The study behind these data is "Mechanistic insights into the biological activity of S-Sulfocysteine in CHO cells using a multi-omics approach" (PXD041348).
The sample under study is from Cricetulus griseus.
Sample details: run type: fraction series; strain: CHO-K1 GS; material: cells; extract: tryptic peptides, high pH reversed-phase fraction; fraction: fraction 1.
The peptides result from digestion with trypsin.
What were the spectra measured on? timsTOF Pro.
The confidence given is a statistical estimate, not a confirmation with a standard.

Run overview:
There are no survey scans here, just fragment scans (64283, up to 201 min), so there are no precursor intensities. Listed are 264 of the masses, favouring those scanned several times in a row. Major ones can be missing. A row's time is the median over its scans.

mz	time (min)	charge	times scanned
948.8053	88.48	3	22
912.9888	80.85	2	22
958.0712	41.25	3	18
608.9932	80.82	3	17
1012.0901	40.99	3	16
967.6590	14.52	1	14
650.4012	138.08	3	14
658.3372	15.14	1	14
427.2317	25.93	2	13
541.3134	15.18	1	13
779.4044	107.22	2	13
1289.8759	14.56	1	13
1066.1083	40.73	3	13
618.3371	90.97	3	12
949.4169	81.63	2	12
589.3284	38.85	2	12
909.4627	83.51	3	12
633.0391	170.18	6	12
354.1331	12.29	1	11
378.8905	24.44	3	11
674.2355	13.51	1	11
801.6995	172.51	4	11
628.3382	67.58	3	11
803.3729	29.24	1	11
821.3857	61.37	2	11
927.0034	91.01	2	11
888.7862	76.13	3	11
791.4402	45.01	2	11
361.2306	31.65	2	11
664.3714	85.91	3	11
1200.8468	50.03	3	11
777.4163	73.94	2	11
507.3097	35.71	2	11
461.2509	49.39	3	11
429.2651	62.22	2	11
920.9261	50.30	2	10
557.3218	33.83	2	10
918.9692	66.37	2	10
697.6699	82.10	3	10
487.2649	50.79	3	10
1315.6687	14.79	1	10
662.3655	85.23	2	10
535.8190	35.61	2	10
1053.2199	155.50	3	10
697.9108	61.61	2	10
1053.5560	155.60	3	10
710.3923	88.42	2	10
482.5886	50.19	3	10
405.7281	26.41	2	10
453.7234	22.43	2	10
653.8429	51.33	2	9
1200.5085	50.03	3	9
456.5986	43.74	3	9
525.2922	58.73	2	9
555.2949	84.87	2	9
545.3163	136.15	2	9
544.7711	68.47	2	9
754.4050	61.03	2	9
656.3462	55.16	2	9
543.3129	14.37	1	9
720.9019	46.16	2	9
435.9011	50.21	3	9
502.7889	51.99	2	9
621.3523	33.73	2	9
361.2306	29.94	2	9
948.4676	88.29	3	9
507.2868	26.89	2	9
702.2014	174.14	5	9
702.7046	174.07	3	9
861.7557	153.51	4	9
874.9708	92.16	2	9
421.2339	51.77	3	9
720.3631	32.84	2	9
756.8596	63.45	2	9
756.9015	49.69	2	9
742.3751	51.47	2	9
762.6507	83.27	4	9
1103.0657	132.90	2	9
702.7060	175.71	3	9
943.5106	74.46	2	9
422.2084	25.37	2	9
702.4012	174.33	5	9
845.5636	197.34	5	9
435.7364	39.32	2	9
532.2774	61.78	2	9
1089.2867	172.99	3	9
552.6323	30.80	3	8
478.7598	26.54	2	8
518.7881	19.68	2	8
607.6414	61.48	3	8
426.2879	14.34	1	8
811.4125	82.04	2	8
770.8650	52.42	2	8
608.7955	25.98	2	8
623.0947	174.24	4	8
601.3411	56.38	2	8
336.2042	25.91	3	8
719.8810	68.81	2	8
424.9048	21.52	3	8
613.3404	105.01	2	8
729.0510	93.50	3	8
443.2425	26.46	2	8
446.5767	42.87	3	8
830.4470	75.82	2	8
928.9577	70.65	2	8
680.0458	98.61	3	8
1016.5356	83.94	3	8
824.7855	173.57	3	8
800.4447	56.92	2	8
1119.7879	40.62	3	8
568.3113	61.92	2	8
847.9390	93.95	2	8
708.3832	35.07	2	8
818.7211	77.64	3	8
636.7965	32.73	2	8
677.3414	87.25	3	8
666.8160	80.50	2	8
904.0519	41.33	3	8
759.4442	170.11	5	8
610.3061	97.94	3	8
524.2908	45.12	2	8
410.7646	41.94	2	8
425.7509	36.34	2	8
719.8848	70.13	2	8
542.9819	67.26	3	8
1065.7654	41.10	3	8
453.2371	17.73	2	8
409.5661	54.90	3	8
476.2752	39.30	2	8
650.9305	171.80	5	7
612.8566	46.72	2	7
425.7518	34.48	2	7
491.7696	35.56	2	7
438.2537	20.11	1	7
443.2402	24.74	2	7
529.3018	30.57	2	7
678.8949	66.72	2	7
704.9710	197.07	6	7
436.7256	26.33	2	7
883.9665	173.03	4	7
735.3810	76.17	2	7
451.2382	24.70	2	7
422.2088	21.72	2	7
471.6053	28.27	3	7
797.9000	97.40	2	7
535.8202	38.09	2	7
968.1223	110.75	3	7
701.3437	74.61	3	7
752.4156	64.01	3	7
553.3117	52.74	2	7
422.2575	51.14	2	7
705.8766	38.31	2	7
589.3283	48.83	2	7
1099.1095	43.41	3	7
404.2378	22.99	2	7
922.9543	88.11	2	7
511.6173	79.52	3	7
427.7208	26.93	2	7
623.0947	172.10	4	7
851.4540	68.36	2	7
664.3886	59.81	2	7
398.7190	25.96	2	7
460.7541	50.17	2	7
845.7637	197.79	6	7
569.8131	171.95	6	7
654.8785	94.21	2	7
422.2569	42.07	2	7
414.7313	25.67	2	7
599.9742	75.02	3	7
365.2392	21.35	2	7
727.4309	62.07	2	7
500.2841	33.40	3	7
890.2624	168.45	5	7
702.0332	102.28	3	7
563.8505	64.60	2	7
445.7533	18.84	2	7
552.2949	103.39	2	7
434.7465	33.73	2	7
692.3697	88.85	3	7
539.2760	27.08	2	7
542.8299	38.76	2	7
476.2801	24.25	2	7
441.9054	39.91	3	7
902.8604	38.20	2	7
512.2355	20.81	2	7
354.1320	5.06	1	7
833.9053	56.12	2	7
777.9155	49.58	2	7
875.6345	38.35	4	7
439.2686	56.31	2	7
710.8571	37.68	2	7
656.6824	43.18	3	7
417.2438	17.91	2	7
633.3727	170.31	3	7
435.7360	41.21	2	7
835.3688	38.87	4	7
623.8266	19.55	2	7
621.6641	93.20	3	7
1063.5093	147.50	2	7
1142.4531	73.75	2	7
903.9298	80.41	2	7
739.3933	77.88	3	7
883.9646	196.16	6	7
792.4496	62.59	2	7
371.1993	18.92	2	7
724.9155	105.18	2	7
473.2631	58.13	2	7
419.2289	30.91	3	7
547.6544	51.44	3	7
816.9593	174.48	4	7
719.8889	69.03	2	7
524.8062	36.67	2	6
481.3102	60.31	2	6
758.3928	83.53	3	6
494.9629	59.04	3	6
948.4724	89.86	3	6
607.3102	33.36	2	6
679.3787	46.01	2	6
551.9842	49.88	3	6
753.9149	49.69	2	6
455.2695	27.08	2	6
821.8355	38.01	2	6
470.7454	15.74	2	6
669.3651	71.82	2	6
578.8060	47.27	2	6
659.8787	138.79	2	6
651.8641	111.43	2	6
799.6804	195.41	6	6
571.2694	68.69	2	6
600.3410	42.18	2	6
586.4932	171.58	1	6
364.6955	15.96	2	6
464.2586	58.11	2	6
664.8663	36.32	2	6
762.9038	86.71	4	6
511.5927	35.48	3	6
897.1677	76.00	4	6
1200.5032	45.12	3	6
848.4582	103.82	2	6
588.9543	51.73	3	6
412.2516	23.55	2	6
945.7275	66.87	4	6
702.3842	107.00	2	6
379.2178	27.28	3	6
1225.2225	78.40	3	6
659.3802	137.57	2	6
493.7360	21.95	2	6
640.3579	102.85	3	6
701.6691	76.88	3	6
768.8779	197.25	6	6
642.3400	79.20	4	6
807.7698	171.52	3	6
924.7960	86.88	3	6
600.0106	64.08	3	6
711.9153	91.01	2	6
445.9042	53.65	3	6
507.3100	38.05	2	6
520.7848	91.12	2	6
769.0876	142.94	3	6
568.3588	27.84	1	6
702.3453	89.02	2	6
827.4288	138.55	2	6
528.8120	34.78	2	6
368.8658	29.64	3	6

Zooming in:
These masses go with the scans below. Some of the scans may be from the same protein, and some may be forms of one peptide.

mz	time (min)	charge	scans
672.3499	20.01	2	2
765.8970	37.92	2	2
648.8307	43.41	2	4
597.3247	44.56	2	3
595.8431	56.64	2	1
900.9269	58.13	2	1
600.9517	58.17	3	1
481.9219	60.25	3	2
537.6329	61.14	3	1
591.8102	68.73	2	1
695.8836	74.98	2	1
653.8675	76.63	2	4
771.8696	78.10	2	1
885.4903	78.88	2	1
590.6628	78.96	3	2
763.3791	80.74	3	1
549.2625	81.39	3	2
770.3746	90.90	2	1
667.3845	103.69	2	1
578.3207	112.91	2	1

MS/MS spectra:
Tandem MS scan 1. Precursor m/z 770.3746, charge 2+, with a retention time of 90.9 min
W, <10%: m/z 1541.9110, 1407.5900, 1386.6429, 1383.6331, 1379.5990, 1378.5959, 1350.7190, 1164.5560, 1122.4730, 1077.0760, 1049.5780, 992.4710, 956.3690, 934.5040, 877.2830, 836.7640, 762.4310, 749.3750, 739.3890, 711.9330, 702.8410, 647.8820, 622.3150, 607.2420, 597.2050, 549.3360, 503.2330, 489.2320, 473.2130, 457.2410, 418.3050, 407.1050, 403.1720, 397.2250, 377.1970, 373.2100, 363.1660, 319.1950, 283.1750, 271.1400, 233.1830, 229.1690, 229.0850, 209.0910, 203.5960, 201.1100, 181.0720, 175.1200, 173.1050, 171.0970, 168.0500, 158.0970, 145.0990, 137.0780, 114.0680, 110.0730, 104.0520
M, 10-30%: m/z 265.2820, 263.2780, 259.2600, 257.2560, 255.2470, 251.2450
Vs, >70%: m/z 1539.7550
Peak annotations: 175.1200 y1 +R | 377.1970 y3 +MA | 607.2420 y5 +DD | 1122.4730 y10 | 418.3050 b1 +[TMTpro]-L | 549.3360 b2 +M | 1539.7550 p | 104.0520 imm M
Candidate: [TMTpro]-LMPTADDDMAR
Probability: 0.90
Could also be: none
Protein: Ubiquitin carboxyl-terminal hydrolase 24 (Usp24, A0A9J7GRV1)

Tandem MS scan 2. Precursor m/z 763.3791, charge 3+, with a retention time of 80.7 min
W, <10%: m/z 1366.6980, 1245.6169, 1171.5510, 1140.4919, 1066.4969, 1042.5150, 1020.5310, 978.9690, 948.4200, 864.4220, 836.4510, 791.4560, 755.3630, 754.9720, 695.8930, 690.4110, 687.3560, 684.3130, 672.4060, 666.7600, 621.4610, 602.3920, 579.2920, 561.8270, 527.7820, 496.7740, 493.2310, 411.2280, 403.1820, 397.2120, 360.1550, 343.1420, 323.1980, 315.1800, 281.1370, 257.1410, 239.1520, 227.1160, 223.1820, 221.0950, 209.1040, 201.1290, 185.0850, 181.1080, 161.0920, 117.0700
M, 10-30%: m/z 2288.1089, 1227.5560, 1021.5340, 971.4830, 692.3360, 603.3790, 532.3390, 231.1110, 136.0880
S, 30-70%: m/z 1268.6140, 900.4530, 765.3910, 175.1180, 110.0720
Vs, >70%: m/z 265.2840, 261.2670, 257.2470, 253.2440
Peak annotations: 175.1180 y1 +R | 692.3360 y6 | 900.4530 y8 +HA | 971.4830 y9 +A | 1042.5150 y10 +A | 1171.5510 y11 +E | 1268.6140 y12 +P | 532.3390 b3 +[TMTpro]-GVA | 603.3790 b4 +A | 690.4110 b5 +S | 791.4560 b6 +T | 1020.5310 b8 +ND | 864.4220 b15^2+ | 315.1800 y3-H2O | 672.4060 b5-H2O | 110.0720 imm H
Candidate: [TMTpro]-GVAASTNDPEAAHAMLDSAR
Probability: 0.99
Could also be: none
Protein: Talin-2 (I79_005377, G3H510)

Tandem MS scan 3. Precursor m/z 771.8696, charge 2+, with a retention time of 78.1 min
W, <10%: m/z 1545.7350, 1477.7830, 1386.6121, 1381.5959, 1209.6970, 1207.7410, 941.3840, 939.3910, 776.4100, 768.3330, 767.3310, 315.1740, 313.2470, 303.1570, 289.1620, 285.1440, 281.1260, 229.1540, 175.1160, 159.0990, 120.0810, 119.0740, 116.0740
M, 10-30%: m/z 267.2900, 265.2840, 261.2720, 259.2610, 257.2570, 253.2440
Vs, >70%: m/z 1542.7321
Peak annotations: 175.1160 y1 +R | 289.1620 y2 +N | 767.3310 y6 | 776.4100 b5 | 1542.7321 p | 120.0810 imm F
Candidate: [TMTpro]-ALDGDFSEDNR
Probability: 0.90
Could also be: none
Protein: Talin-2 (I79_005377, G3H510)

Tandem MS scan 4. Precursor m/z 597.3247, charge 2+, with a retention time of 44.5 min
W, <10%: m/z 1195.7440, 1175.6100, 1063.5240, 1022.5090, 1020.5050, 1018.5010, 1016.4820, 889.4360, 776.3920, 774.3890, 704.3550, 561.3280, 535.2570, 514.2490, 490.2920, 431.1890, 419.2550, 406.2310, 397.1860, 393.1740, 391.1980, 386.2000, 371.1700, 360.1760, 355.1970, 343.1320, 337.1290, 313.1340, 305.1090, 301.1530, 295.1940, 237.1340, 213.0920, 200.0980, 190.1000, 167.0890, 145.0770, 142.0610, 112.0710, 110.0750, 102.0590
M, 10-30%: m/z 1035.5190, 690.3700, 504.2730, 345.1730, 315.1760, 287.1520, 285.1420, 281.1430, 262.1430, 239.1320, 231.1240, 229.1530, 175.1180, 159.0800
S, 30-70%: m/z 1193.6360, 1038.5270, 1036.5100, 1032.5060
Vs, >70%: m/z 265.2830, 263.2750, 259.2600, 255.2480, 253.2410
Peak annotations: 175.1180 y1 +R | 504.2730 y4 +IES | 704.3550 y6 +AE | 419.2550 b1 +[TMTpro]-N | 490.2920 b2 +A | 561.3280 b3 +A | 690.3700 b4 +E | 1193.6360 p
Candidate: [TMTpro]-NAAEIESR
Probability: 0.75
Could also be: anything else (0.25)
Protein: Tyrosine-protein phosphatase non-receptor type (Ptpn11, A0A8C2MDG4), if the peptide is right

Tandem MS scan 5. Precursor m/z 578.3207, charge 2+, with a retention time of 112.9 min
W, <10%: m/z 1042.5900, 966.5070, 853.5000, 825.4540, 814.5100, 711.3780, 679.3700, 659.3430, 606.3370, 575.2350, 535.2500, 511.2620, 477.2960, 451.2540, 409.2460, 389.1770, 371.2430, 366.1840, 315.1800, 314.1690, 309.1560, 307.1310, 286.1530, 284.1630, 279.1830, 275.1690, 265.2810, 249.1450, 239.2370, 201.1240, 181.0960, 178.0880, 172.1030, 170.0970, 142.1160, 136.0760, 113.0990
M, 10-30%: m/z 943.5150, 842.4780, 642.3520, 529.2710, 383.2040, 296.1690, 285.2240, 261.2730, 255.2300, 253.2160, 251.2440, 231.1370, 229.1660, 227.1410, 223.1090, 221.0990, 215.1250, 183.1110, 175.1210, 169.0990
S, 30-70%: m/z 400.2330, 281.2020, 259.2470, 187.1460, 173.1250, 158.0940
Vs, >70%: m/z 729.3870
Peak annotations: 175.1210 y1 +R | 400.2330 y4 +PAG | 529.2710 y5 +E | 642.3520 y6 +L | 729.3870 y7 +S | 842.4780 y8 +L | 943.5150 y9 +T | 1042.5900 y10 +V | 314.1690 b3 +[Acetyl]-AVT | 158.0940 y1-NH3 | 286.1530 y3-NH3 | 383.2040 y4-NH3 | 511.2620 y5-H2O | 711.3780 y7-H2O | 825.4540 y8-NH3 | 409.2460 b4-H2O | 183.1110 VT-H2O internal | 201.1240 VT internal
Candidate: [Acetyl]-AVTLSLEPAGR
Probability: 0.99
Could also be: none
Protein: a variant or close relative of Acyl-coenzyme A thioesterase 1 (LOC100772859, A0A8C2LJS3)

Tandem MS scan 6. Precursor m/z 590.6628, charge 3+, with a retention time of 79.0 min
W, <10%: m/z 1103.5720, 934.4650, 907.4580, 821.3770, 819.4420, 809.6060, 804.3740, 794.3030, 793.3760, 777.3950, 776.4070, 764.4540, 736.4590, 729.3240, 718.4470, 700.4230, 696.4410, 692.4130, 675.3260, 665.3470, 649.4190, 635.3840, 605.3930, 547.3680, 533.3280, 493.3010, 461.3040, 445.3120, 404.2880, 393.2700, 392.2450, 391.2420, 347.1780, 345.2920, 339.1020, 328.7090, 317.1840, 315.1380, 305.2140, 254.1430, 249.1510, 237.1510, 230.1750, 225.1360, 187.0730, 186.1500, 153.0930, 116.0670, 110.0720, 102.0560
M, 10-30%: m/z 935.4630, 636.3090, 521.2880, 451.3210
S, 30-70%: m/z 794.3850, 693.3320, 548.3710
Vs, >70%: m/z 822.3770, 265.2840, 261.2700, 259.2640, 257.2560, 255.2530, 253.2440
Peak annotations: 451.3210 y1 +K[TMTpro] | 548.3710 y2 +P | 649.4190 y3 +T | 392.2450 b1 +[TMTpro]-S | 521.2880 b2 +E | 636.3090 b3 +D | 693.3320 b4 +G | 822.3770 b5 +E | 935.4630 b6 +I | 718.4470 y4-H2O | 675.3260 b4-H2O | 804.3740 b5-H2O | 794.3850 a5 | 102.0560 imm E | 305.2140 intact tag
Candidate: [TMTpro]-SEDGEIVSTPK[TMTpro]
Probability: 0.99
Could also be: none
Protein: Nuclear pore complex protein Nup160 (Nup160, A0A8C2MZK6)

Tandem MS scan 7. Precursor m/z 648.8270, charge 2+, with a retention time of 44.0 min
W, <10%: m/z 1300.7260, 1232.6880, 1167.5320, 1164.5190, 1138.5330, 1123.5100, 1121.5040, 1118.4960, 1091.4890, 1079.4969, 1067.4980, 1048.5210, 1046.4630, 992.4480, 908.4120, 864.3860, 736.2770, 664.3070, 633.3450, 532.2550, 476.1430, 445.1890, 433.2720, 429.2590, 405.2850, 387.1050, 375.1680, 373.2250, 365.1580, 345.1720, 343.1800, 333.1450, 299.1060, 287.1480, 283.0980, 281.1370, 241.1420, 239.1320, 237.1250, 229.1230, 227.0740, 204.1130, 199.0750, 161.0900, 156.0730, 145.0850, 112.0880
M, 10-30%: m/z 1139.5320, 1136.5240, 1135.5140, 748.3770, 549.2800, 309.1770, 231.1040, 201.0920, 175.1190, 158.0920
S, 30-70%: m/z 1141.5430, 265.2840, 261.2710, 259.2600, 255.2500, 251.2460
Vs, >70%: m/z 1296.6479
Peak annotations: 175.1190 y1 +R | 549.2800 y4 +C[Carbamidomethyl]IT | 664.3070 y5 +D | 864.3860 y7 +AE | 433.2720 b1 +[TMTpro]-Q | 633.3450 b3 +AE | 748.3770 b4 +D | 908.4120 b5 +C[Carbamidomethyl] | 158.0920 y1-NH3 | 532.2550 y4-NH3 | 1296.6479 p | 112.0880 imm R-NH3
Candidate: [TMTpro]-QAEDC[Carbamidomethyl]ITR
Probability: 0.90
Could also be: none
Protein: Glutathione S-transferase LANCL1 (I79_005333, G3H4X0)

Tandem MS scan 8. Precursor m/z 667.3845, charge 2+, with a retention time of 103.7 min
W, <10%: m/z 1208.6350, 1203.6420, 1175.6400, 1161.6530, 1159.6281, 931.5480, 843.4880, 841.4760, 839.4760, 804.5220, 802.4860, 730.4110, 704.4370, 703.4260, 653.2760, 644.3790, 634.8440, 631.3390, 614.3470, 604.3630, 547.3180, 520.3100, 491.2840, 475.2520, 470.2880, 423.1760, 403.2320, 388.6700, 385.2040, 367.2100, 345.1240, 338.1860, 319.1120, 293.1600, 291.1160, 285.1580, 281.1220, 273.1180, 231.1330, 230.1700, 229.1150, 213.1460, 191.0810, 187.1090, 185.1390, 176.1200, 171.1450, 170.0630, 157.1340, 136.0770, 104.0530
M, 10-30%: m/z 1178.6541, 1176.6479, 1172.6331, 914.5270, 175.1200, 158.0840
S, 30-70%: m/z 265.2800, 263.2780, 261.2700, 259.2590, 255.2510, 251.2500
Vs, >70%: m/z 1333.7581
Peak annotations: 175.1200 y1 +R | 403.2320 y3 +LD | 631.3390 y5 +VE | 730.4110 y6 +V | 843.4880 y7 +I | 914.5270 y8 +A | 491.2840 b2 +[TMTpro]-DA | 604.3630 b3 +I | 703.4260 b4 +V | 802.4860 b5 +V | 931.5480 b6 +E | 273.1180 y2-NH3 | 1333.7581 p
Candidate: [TMTpro]-DAIVVELDR
Probability: 0.90
Could also be: none
Protein: Coatomer subunit epsilon (COPE, Q60445)

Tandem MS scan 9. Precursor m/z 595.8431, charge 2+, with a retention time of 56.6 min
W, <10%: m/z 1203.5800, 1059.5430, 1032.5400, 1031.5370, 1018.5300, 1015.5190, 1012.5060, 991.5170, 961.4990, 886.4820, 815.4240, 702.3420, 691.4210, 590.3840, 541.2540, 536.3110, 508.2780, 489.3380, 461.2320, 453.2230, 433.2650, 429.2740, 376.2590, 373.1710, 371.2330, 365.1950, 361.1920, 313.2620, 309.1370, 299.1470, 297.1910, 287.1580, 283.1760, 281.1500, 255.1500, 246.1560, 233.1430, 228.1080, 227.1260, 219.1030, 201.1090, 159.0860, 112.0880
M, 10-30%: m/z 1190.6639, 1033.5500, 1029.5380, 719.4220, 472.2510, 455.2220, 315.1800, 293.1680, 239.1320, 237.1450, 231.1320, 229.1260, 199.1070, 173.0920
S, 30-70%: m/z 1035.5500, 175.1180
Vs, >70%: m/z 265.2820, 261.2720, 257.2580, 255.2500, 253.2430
Peak annotations: 175.1180 y1 +R | 246.1560 y2 +A | 472.2510 y4 +PE | 702.3420 y6 +TE | 815.4240 y7 +L | 489.3380 b2 +[TMTpro]-AL | 590.3840 b3 +T | 719.4220 b4 +E | 229.1260 y2-NH3 | 455.2220 y4-NH3 | 1190.6639 p | 112.0880 imm R-NH3
Candidate: [TMTpro]-ALTEPEAR
Probability: 0.90
Could also be: none
Protein: Serine/threonine-protein kinase PLK (Plk1, G3IN30)

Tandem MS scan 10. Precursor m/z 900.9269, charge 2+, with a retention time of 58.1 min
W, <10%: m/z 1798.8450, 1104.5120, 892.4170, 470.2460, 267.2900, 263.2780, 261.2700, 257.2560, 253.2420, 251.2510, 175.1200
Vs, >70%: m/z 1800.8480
Peak annotations: 175.1200 y1 +R | 1104.5120 y10 | 892.4170 p-NH3^2+ | 1800.8480 p
Candidate: [TMTpro]-NYDGEC[Carbamidomethyl]TVAPTNR
Probability: 0.60
Could also be: anything else (0.40)
Protein: Nuclear pore complex protein Nup160 (Nup160, A0A8C2MZK6), if the peptide is right

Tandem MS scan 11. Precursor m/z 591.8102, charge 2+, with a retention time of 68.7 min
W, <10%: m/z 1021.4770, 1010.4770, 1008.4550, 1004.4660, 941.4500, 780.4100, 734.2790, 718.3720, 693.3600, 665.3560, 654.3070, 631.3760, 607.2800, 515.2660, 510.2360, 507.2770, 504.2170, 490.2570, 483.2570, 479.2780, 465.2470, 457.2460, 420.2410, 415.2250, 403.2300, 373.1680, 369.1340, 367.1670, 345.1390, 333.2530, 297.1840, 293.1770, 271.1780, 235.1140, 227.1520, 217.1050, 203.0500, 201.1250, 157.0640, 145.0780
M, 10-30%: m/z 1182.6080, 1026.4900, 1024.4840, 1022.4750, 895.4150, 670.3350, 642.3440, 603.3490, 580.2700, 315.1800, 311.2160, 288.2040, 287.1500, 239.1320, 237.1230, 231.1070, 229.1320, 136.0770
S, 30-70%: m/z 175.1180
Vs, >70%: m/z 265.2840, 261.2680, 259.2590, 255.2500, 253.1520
Peak annotations: 175.1180 y1 +R | 288.2040 y2 +I | 403.2300 y3 +D | 490.2570 y4 +S | 603.3490 y5 +L | 718.3720 y6 +D | 465.2470 b1 +[TMTpro]-C[Carbamidomethyl] | 580.2700 b2 +D | 693.3600 b3 +L | 895.4150 b5 +SD | 271.1780 y2-NH3 | 237.1230 y4-NH3^2+ | 293.1770 y5-H2O^2+ | 665.3560 a3 | 1182.6080 p
Candidate: [TMTpro]-C[Carbamidomethyl]DLSDIR
Probability: 0.99
Could also be: none
Protein: Ras-related protein Rab-31 isoform X6 (Rab31, A0A9J7FCD6)

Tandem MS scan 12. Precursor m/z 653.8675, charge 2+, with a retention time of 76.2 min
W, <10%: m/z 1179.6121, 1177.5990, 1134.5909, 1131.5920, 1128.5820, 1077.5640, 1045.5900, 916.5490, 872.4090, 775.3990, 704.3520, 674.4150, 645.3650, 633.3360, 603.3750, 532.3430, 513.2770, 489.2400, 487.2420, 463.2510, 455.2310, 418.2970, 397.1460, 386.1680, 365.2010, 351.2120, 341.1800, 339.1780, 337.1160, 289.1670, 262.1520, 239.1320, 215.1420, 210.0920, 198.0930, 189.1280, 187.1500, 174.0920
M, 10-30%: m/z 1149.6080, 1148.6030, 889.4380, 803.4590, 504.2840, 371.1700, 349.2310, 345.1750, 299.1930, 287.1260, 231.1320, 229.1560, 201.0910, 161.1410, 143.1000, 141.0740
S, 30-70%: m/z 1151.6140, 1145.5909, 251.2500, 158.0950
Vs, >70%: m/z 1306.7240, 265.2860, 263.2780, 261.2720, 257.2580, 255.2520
Peak annotations: 262.1520 y2 +SR | 504.2840 y4 +IE | 704.3520 y6 +AE | 775.3990 y7 +A | 889.4380 y8 +N | 418.2970 b1 +[TMTpro]-I | 532.3430 b2 +N | 603.3750 b3 +A | 674.4150 b4 +A | 803.4590 b5 +E | 916.5490 b6 +I | 1045.5900 b7 +E | 158.0950 y1-NH3 | 487.2420 y4-NH3 | 872.4090 y8-NH3 | 645.3650 p-NH3^2+ | 1306.7240 p
Candidate: [TMTpro]-INAAEIESR
Probability: 0.90
Could also be: none
Protein: Tyrosine-protein phosphatase non-receptor type (Ptpn11, A0A8C2MDG4)

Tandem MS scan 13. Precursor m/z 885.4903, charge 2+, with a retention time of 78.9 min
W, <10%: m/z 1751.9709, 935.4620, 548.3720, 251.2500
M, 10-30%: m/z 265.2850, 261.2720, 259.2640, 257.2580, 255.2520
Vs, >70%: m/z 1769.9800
Peak annotations: 548.3720 y2 +PK[TMTpro] | 935.4620 b6 | 1769.9800 p
Candidate: [TMTpro]-SEDGEIVSTPK[TMTpro]
Probability: 0.60
Could also be: anything else (0.40)
Protein: Nuclear pore complex protein Nup160 (Nup160, A0A8C2MZK6), if the peptide is right

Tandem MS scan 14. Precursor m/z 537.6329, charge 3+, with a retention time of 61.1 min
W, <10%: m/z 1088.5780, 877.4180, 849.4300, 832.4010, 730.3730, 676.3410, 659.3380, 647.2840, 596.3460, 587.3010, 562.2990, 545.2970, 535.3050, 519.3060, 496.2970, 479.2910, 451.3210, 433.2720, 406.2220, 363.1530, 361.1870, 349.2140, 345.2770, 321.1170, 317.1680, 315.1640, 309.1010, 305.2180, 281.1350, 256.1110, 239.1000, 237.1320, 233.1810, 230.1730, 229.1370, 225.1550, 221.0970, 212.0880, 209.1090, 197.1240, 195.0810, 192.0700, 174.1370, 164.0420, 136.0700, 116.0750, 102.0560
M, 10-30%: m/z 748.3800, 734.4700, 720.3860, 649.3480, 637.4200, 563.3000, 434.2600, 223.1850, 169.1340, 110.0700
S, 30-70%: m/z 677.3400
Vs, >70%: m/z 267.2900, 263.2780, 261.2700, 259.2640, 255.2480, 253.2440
Peak annotations: 451.3210 y1 +K[TMTpro] | 637.4200 y3 +VS | 734.4700 y4 +P | 434.2600 b1 +[TMTpro]-E | 563.3000 b2 +E | 677.3400 b3 +N | 748.3800 b4 +A | 877.4180 b5 +E | 545.2970 b2-H2O | 659.3380 b3-H2O | 730.3730 b4-H2O | 535.3050 a2 | 649.3480 a3 | 720.3860 a4 | 849.4300 a5 | 102.0560 imm E
Candidate: [TMTpro]-EENAEPVSK[TMTpro]
Probability: 0.99
Could also be: none
Protein: FAS-associated factor 1 (Faf1, A0A8C2LYP2)

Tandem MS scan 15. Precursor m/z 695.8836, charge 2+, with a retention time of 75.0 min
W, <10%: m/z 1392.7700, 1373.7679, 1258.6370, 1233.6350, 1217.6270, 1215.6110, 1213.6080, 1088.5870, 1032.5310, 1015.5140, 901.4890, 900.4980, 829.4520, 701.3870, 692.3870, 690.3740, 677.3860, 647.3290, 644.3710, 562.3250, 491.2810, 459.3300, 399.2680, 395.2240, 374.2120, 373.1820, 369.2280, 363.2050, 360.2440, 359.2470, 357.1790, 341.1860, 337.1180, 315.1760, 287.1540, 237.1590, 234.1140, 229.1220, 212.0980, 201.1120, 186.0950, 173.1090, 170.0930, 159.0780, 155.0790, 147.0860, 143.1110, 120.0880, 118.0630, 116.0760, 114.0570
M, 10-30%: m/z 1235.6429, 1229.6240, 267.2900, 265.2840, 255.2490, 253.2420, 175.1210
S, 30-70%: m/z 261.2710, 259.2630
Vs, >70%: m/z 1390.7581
Peak annotations: 175.1210 y1 +R | 359.2470 y3 +LA | 644.3710 y6 +GLD | 701.3870 y7 +G | 829.4520 y8 +Q | 900.4980 y9 +A | 1015.5140 y10 +D | 491.2810 b2 +[TMTpro]-AD | 562.3250 b3 +A | 690.3740 b4 +Q | 1032.5310 b8 | 1390.7581 p
Candidate: [TMTpro]-ADAQGGLDLAR
Probability: 0.90
Could also be: none
Protein: a variant or close relative of Acyl-coenzyme A thioesterase 1 (LOC100772859, A0A8C2LJS3)

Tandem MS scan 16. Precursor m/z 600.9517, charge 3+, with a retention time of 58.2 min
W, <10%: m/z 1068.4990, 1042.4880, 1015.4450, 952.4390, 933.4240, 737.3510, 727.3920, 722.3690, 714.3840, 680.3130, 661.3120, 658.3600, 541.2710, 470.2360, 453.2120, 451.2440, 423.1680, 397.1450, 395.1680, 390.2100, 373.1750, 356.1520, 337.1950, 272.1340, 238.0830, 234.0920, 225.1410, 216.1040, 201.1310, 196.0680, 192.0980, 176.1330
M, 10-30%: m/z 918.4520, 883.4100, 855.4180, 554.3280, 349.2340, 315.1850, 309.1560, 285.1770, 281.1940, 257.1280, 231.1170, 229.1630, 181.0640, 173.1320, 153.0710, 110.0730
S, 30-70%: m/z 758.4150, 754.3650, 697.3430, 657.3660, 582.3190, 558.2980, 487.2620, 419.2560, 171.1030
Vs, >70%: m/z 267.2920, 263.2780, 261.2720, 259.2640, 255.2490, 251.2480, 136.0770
Peak annotations: 390.2100 y3 +TNR | 487.2620 y4 +P | 558.2980 y5 +A | 657.3660 y6 +V | 758.4150 y7 +T | 918.4520 y8 +C[Carbamidomethyl] | 419.2560 b1 +[TMTpro]-N | 582.3190 b2 +Y | 697.3430 b3 +D | 754.3650 b4 +G | 883.4100 b5 +E | 272.1340 y2-NH3 | 470.2360 y4-NH3 | 541.2710 y5-NH3 | 680.3130 b3-NH3 | 554.3280 a2 | 855.4180 a5 | 136.0770 imm Y
Candidate: [TMTpro]-NYDGEC[Carbamidomethyl]TVAPTNR
Probability: 0.99
Could also be: none
Protein: Nuclear pore complex protein Nup160 (Nup160, A0A8C2MZK6)

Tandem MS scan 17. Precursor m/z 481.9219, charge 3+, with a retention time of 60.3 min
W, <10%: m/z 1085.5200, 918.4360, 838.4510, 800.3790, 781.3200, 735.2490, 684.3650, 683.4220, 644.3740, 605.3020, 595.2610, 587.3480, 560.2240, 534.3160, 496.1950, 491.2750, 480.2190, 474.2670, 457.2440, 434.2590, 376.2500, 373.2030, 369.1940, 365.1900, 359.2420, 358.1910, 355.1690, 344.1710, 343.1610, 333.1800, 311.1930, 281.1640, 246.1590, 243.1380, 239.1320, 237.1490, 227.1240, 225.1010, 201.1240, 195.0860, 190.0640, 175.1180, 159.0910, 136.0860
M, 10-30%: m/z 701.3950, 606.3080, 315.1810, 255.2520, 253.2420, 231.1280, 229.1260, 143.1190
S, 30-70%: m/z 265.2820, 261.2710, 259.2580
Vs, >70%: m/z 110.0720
Peak annotations: 175.1180 y1 +R | 246.1590 y2 +A | 359.2420 y3 +L | 474.2670 y4 +D | 587.3480 y5 +L | 644.3740 y6 +G | 701.3950 y7 +G | 838.4510 y8 +H | 376.2500 b1 +[TMTpro]-A | 491.2750 b2 +D | 606.3080 b3 +D | 800.3790 b5 +HG | 1085.5200 b8 +GLD | 229.1260 y2-NH3 | 457.2440 y4-NH3 | 684.3650 y7-NH3 | 343.1610 GGLD internal | 365.1900 HGGL internal | 110.0720 imm H
Candidate: [TMTpro]-ADDHGGLDLAR
Probability: 0.99
Could also be: none
Protein: Acyl-coenzyme A thioesterase 1 (LOC100772859, A0A8C2LJS3)

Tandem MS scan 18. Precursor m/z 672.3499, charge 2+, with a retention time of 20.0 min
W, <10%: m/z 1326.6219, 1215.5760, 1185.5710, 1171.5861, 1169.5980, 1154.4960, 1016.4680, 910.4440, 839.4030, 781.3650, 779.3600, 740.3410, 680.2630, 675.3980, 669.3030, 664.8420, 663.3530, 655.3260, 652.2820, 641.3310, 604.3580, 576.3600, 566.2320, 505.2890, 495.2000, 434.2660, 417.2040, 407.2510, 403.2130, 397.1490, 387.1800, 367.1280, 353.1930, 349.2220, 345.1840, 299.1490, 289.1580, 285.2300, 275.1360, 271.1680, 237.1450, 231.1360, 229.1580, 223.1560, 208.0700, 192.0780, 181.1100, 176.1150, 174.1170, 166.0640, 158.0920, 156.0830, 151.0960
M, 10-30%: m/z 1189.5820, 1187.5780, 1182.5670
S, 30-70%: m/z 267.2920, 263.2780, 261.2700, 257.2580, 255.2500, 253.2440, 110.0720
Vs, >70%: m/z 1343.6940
Peak annotations: 289.1580 y2 +NR | 669.3030 y5 +HEN | 740.3410 y6 +A | 839.4030 y7 +V | 910.4440 y8 +A | 505.2890 b2 +[TMTpro]-EA | 604.3580 b3 +V | 675.3980 b4 +A | 1169.5980 b8 | 158.0920 y1-NH3 | 652.2820 y5-NH3 | 576.3600 a3 | 663.3530 p-H2O^2+ | 1343.6940 p | 110.0720 imm H
Candidate: [TMTpro]-EAVAHENNR
Probability: 0.99
Could also be: none
Protein: Gamma-soluble NSF attachment protein (Napg, A0A8C2MQ89)

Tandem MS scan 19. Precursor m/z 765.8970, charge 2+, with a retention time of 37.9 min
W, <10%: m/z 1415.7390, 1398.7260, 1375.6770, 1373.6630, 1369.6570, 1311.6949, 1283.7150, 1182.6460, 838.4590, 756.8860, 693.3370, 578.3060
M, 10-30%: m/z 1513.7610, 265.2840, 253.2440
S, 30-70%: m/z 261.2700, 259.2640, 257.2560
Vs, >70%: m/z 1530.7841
Peak annotations: 838.4590 y5 | 578.3060 b3 +[TMTpro]-TGD | 693.3370 b4 +D | 1182.6460 b6 +K[TMTpro]G | 1311.6949 b7 +E | 1398.7260 b8 +S | 756.8860 p-H2O^2+ | 1530.7841 p
Candidate: [TMTpro]-TGDDK[TMTpro]GESN
Probability: 0.90
Could also be: none
Protein: Tyrosine-protein phosphatase non-receptor type (Ptpn11, A0A8C2MDG4)

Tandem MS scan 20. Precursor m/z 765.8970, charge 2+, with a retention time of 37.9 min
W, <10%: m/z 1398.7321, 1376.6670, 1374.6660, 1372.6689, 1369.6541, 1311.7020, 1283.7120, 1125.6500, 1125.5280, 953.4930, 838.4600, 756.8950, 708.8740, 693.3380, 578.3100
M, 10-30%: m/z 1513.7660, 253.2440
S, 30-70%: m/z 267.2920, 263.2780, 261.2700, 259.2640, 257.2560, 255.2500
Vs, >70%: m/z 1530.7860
The same precursor as scan 19 and at about the same time. Recurring here: that scan's b3, b4, b7, b8 and y5.
Peak annotations: 838.4600 y5 | 953.4930 y6 +D | 1125.5280 y8 +GD | 578.3100 b3 +[TMTpro]-TGD | 693.3380 b4 +D | 1125.6500 b5 +K[TMTpro] | 1311.7020 b7 +GE | 1398.7321 b8 +S | 1283.7120 a7 | 756.8950 p-H2O^2+ | 1530.7860 p
Candidate: [TMTpro]-TGDDK[TMTpro]GESN
Probability: 0.90
Could also be: none
Protein: Tyrosine-protein phosphatase non-receptor type (Ptpn11, A0A8C2MDG4)

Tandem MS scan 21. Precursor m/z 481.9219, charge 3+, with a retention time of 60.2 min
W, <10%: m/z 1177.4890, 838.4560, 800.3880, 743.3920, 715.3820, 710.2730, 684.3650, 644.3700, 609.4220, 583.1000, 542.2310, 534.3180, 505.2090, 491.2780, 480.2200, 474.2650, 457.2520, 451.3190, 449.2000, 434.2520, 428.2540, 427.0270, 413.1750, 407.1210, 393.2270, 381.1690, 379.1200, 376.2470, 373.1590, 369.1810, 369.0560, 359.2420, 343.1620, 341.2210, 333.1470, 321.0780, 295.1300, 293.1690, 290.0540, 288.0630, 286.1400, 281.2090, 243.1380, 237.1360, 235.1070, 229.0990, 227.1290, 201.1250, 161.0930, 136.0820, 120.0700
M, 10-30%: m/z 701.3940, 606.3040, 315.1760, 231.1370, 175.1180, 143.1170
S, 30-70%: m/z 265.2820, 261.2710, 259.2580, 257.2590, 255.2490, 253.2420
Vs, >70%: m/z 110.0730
Same precursor as scan 17 and at about the same time. Shared peaks include scan 17's b3, b5, y1, y3, y4, y6, y7 and y8.
Peak annotations: 175.1180 y1 +R | 359.2420 y3 +LA | 474.2650 y4 +D | 644.3700 y6 +GL | 701.3940 y7 +G | 838.4560 y8 +H | 376.2470 b1 +[TMTpro]-A | 491.2780 b2 +D | 606.3040 b3 +D | 800.3880 b5 +HG | 684.3650 y7-NH3 | 286.1400 GLD internal | 343.1620 GGLD internal | 110.0730 imm H
Candidate: [TMTpro]-ADDHGGLDLAR
Probability: 0.99
Could also be: none
Protein: Acyl-coenzyme A thioesterase 1 (LOC100772859, A0A8C2LJS3)

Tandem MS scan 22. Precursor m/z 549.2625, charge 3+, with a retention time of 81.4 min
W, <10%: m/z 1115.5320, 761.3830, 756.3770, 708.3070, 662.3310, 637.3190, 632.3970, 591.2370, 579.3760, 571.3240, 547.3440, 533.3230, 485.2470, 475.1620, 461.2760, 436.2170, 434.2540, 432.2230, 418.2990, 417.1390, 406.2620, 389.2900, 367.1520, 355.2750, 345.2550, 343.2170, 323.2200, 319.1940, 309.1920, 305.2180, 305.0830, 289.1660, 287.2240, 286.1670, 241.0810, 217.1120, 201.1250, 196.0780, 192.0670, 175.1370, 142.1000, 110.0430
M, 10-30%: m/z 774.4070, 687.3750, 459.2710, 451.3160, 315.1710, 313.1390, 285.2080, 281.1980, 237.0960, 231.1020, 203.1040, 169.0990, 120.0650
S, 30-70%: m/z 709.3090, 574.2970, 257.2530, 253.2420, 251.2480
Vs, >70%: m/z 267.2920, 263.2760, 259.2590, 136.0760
Peak annotations: 289.1660 y2 +NR | 459.2710 y4 +GI | 574.2970 y5 +D | 687.3750 y6 +I | 774.4070 y7 +S | 434.2540 b1 +[TMTpro]-E | 709.3090 b3 +C[Carbamidomethyl]D | 406.2620 a1 | 136.0760 imm Y
Candidate: [TMTpro]-EC[Carbamidomethyl]DYSIDGINR
Probability: 0.99
Could also be: none
Protein: Talin-2 (I79_005377, G3H510)

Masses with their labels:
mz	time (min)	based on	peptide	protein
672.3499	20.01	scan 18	[TMTpro]-EAVAHENNR	Napg
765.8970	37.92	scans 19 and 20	[TMTpro]-TGDDK[TMTpro]GESN	Ptpn11
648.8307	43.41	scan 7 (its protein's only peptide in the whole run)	[TMTpro]-QAEDC[Carbamidomethyl]ITR	Glutathione S-transferase LANCL1 (G3H4X0) (rests on one peptide)
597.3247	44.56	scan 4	[TMTpro]-NAAEIESR (uncertain)	Ptpn11, if the peptide is right
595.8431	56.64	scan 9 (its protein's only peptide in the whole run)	[TMTpro]-ALTEPEAR	Plk1 (rests on one peptide)
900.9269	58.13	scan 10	[TMTpro]-NYDGEC[Carbamidomethyl]TVAPTNR (uncertain)	Nup160, if the peptide is right
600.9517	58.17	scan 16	[TMTpro]-NYDGEC[Carbamidomethyl]TVAPTNR	Nup160
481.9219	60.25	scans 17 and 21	[TMTpro]-ADDHGGLDLAR	Acyl-coenzyme A thioesterase 1 (A0A8C2LJS3)
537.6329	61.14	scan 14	[TMTpro]-EENAEPVSK[TMTpro]	Faf1
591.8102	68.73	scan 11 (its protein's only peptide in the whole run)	[TMTpro]-C[Carbamidomethyl]DLSDIR	Rab31 (rests on one peptide)
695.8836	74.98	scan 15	[TMTpro]-ADAQGGLDLAR	a variant or close relative of Acyl-coenzyme A thioesterase 1 (A0A8C2LJS3)
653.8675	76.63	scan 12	[TMTpro]-INAAEIESR	Ptpn11
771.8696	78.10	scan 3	[TMTpro]-ALDGDFSEDNR	Talin-2 (G3H510)
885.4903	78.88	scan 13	[TMTpro]-SEDGEIVSTPK[TMTpro] (uncertain)	Nup160, if the peptide is right
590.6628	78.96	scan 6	[TMTpro]-SEDGEIVSTPK[TMTpro]	Nup160
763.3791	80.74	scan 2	[TMTpro]-GVAASTNDPEAAHAMLDSAR	Talin-2 (G3H510)
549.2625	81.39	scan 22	[TMTpro]-EC[Carbamidomethyl]DYSIDGINR	Talin-2 (G3H510)
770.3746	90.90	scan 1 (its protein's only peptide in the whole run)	[TMTpro]-LMPTADDDMAR	Usp24 (rests on one peptide)
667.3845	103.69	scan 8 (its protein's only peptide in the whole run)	[TMTpro]-DAIVVELDR	COPE (rests on one peptide)
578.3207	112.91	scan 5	[Acetyl]-AVTLSLEPAGR	a variant or close relative of Acyl-coenzyme A thioesterase 1 (A0A8C2LJS3)

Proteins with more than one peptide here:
- Scans 2, 3 and 22: 3 peptides of Talin-2 (I79_005377, G3H510). These scans cover residues 1139-1158, 1547-1557 and 1662-1672 of its 2542 residues.
- Scans 5, 15, 17 and 21: 3 peptides of Acyl-coenzyme A thioesterase 1 (LOC100772859, A0A8C2LJS3) or of its close relatives.
- Scans 6 and 16: 2 peptides of Nuclear pore complex protein Nup160 (Nup160, A0A8C2MZK6). These scans cover residues 915-925 and 1127-1139 of its 1402 residues. Scans 10 and 13 may belong here too.
- Scans 12, 19 and 20: 2 peptides of Tyrosine-protein phosphatase non-receptor type (Ptpn11, A0A8C2MDG4). These scans cover residues 153-161 and 221-229 of its 593 residues. Scan 4 may belong here too.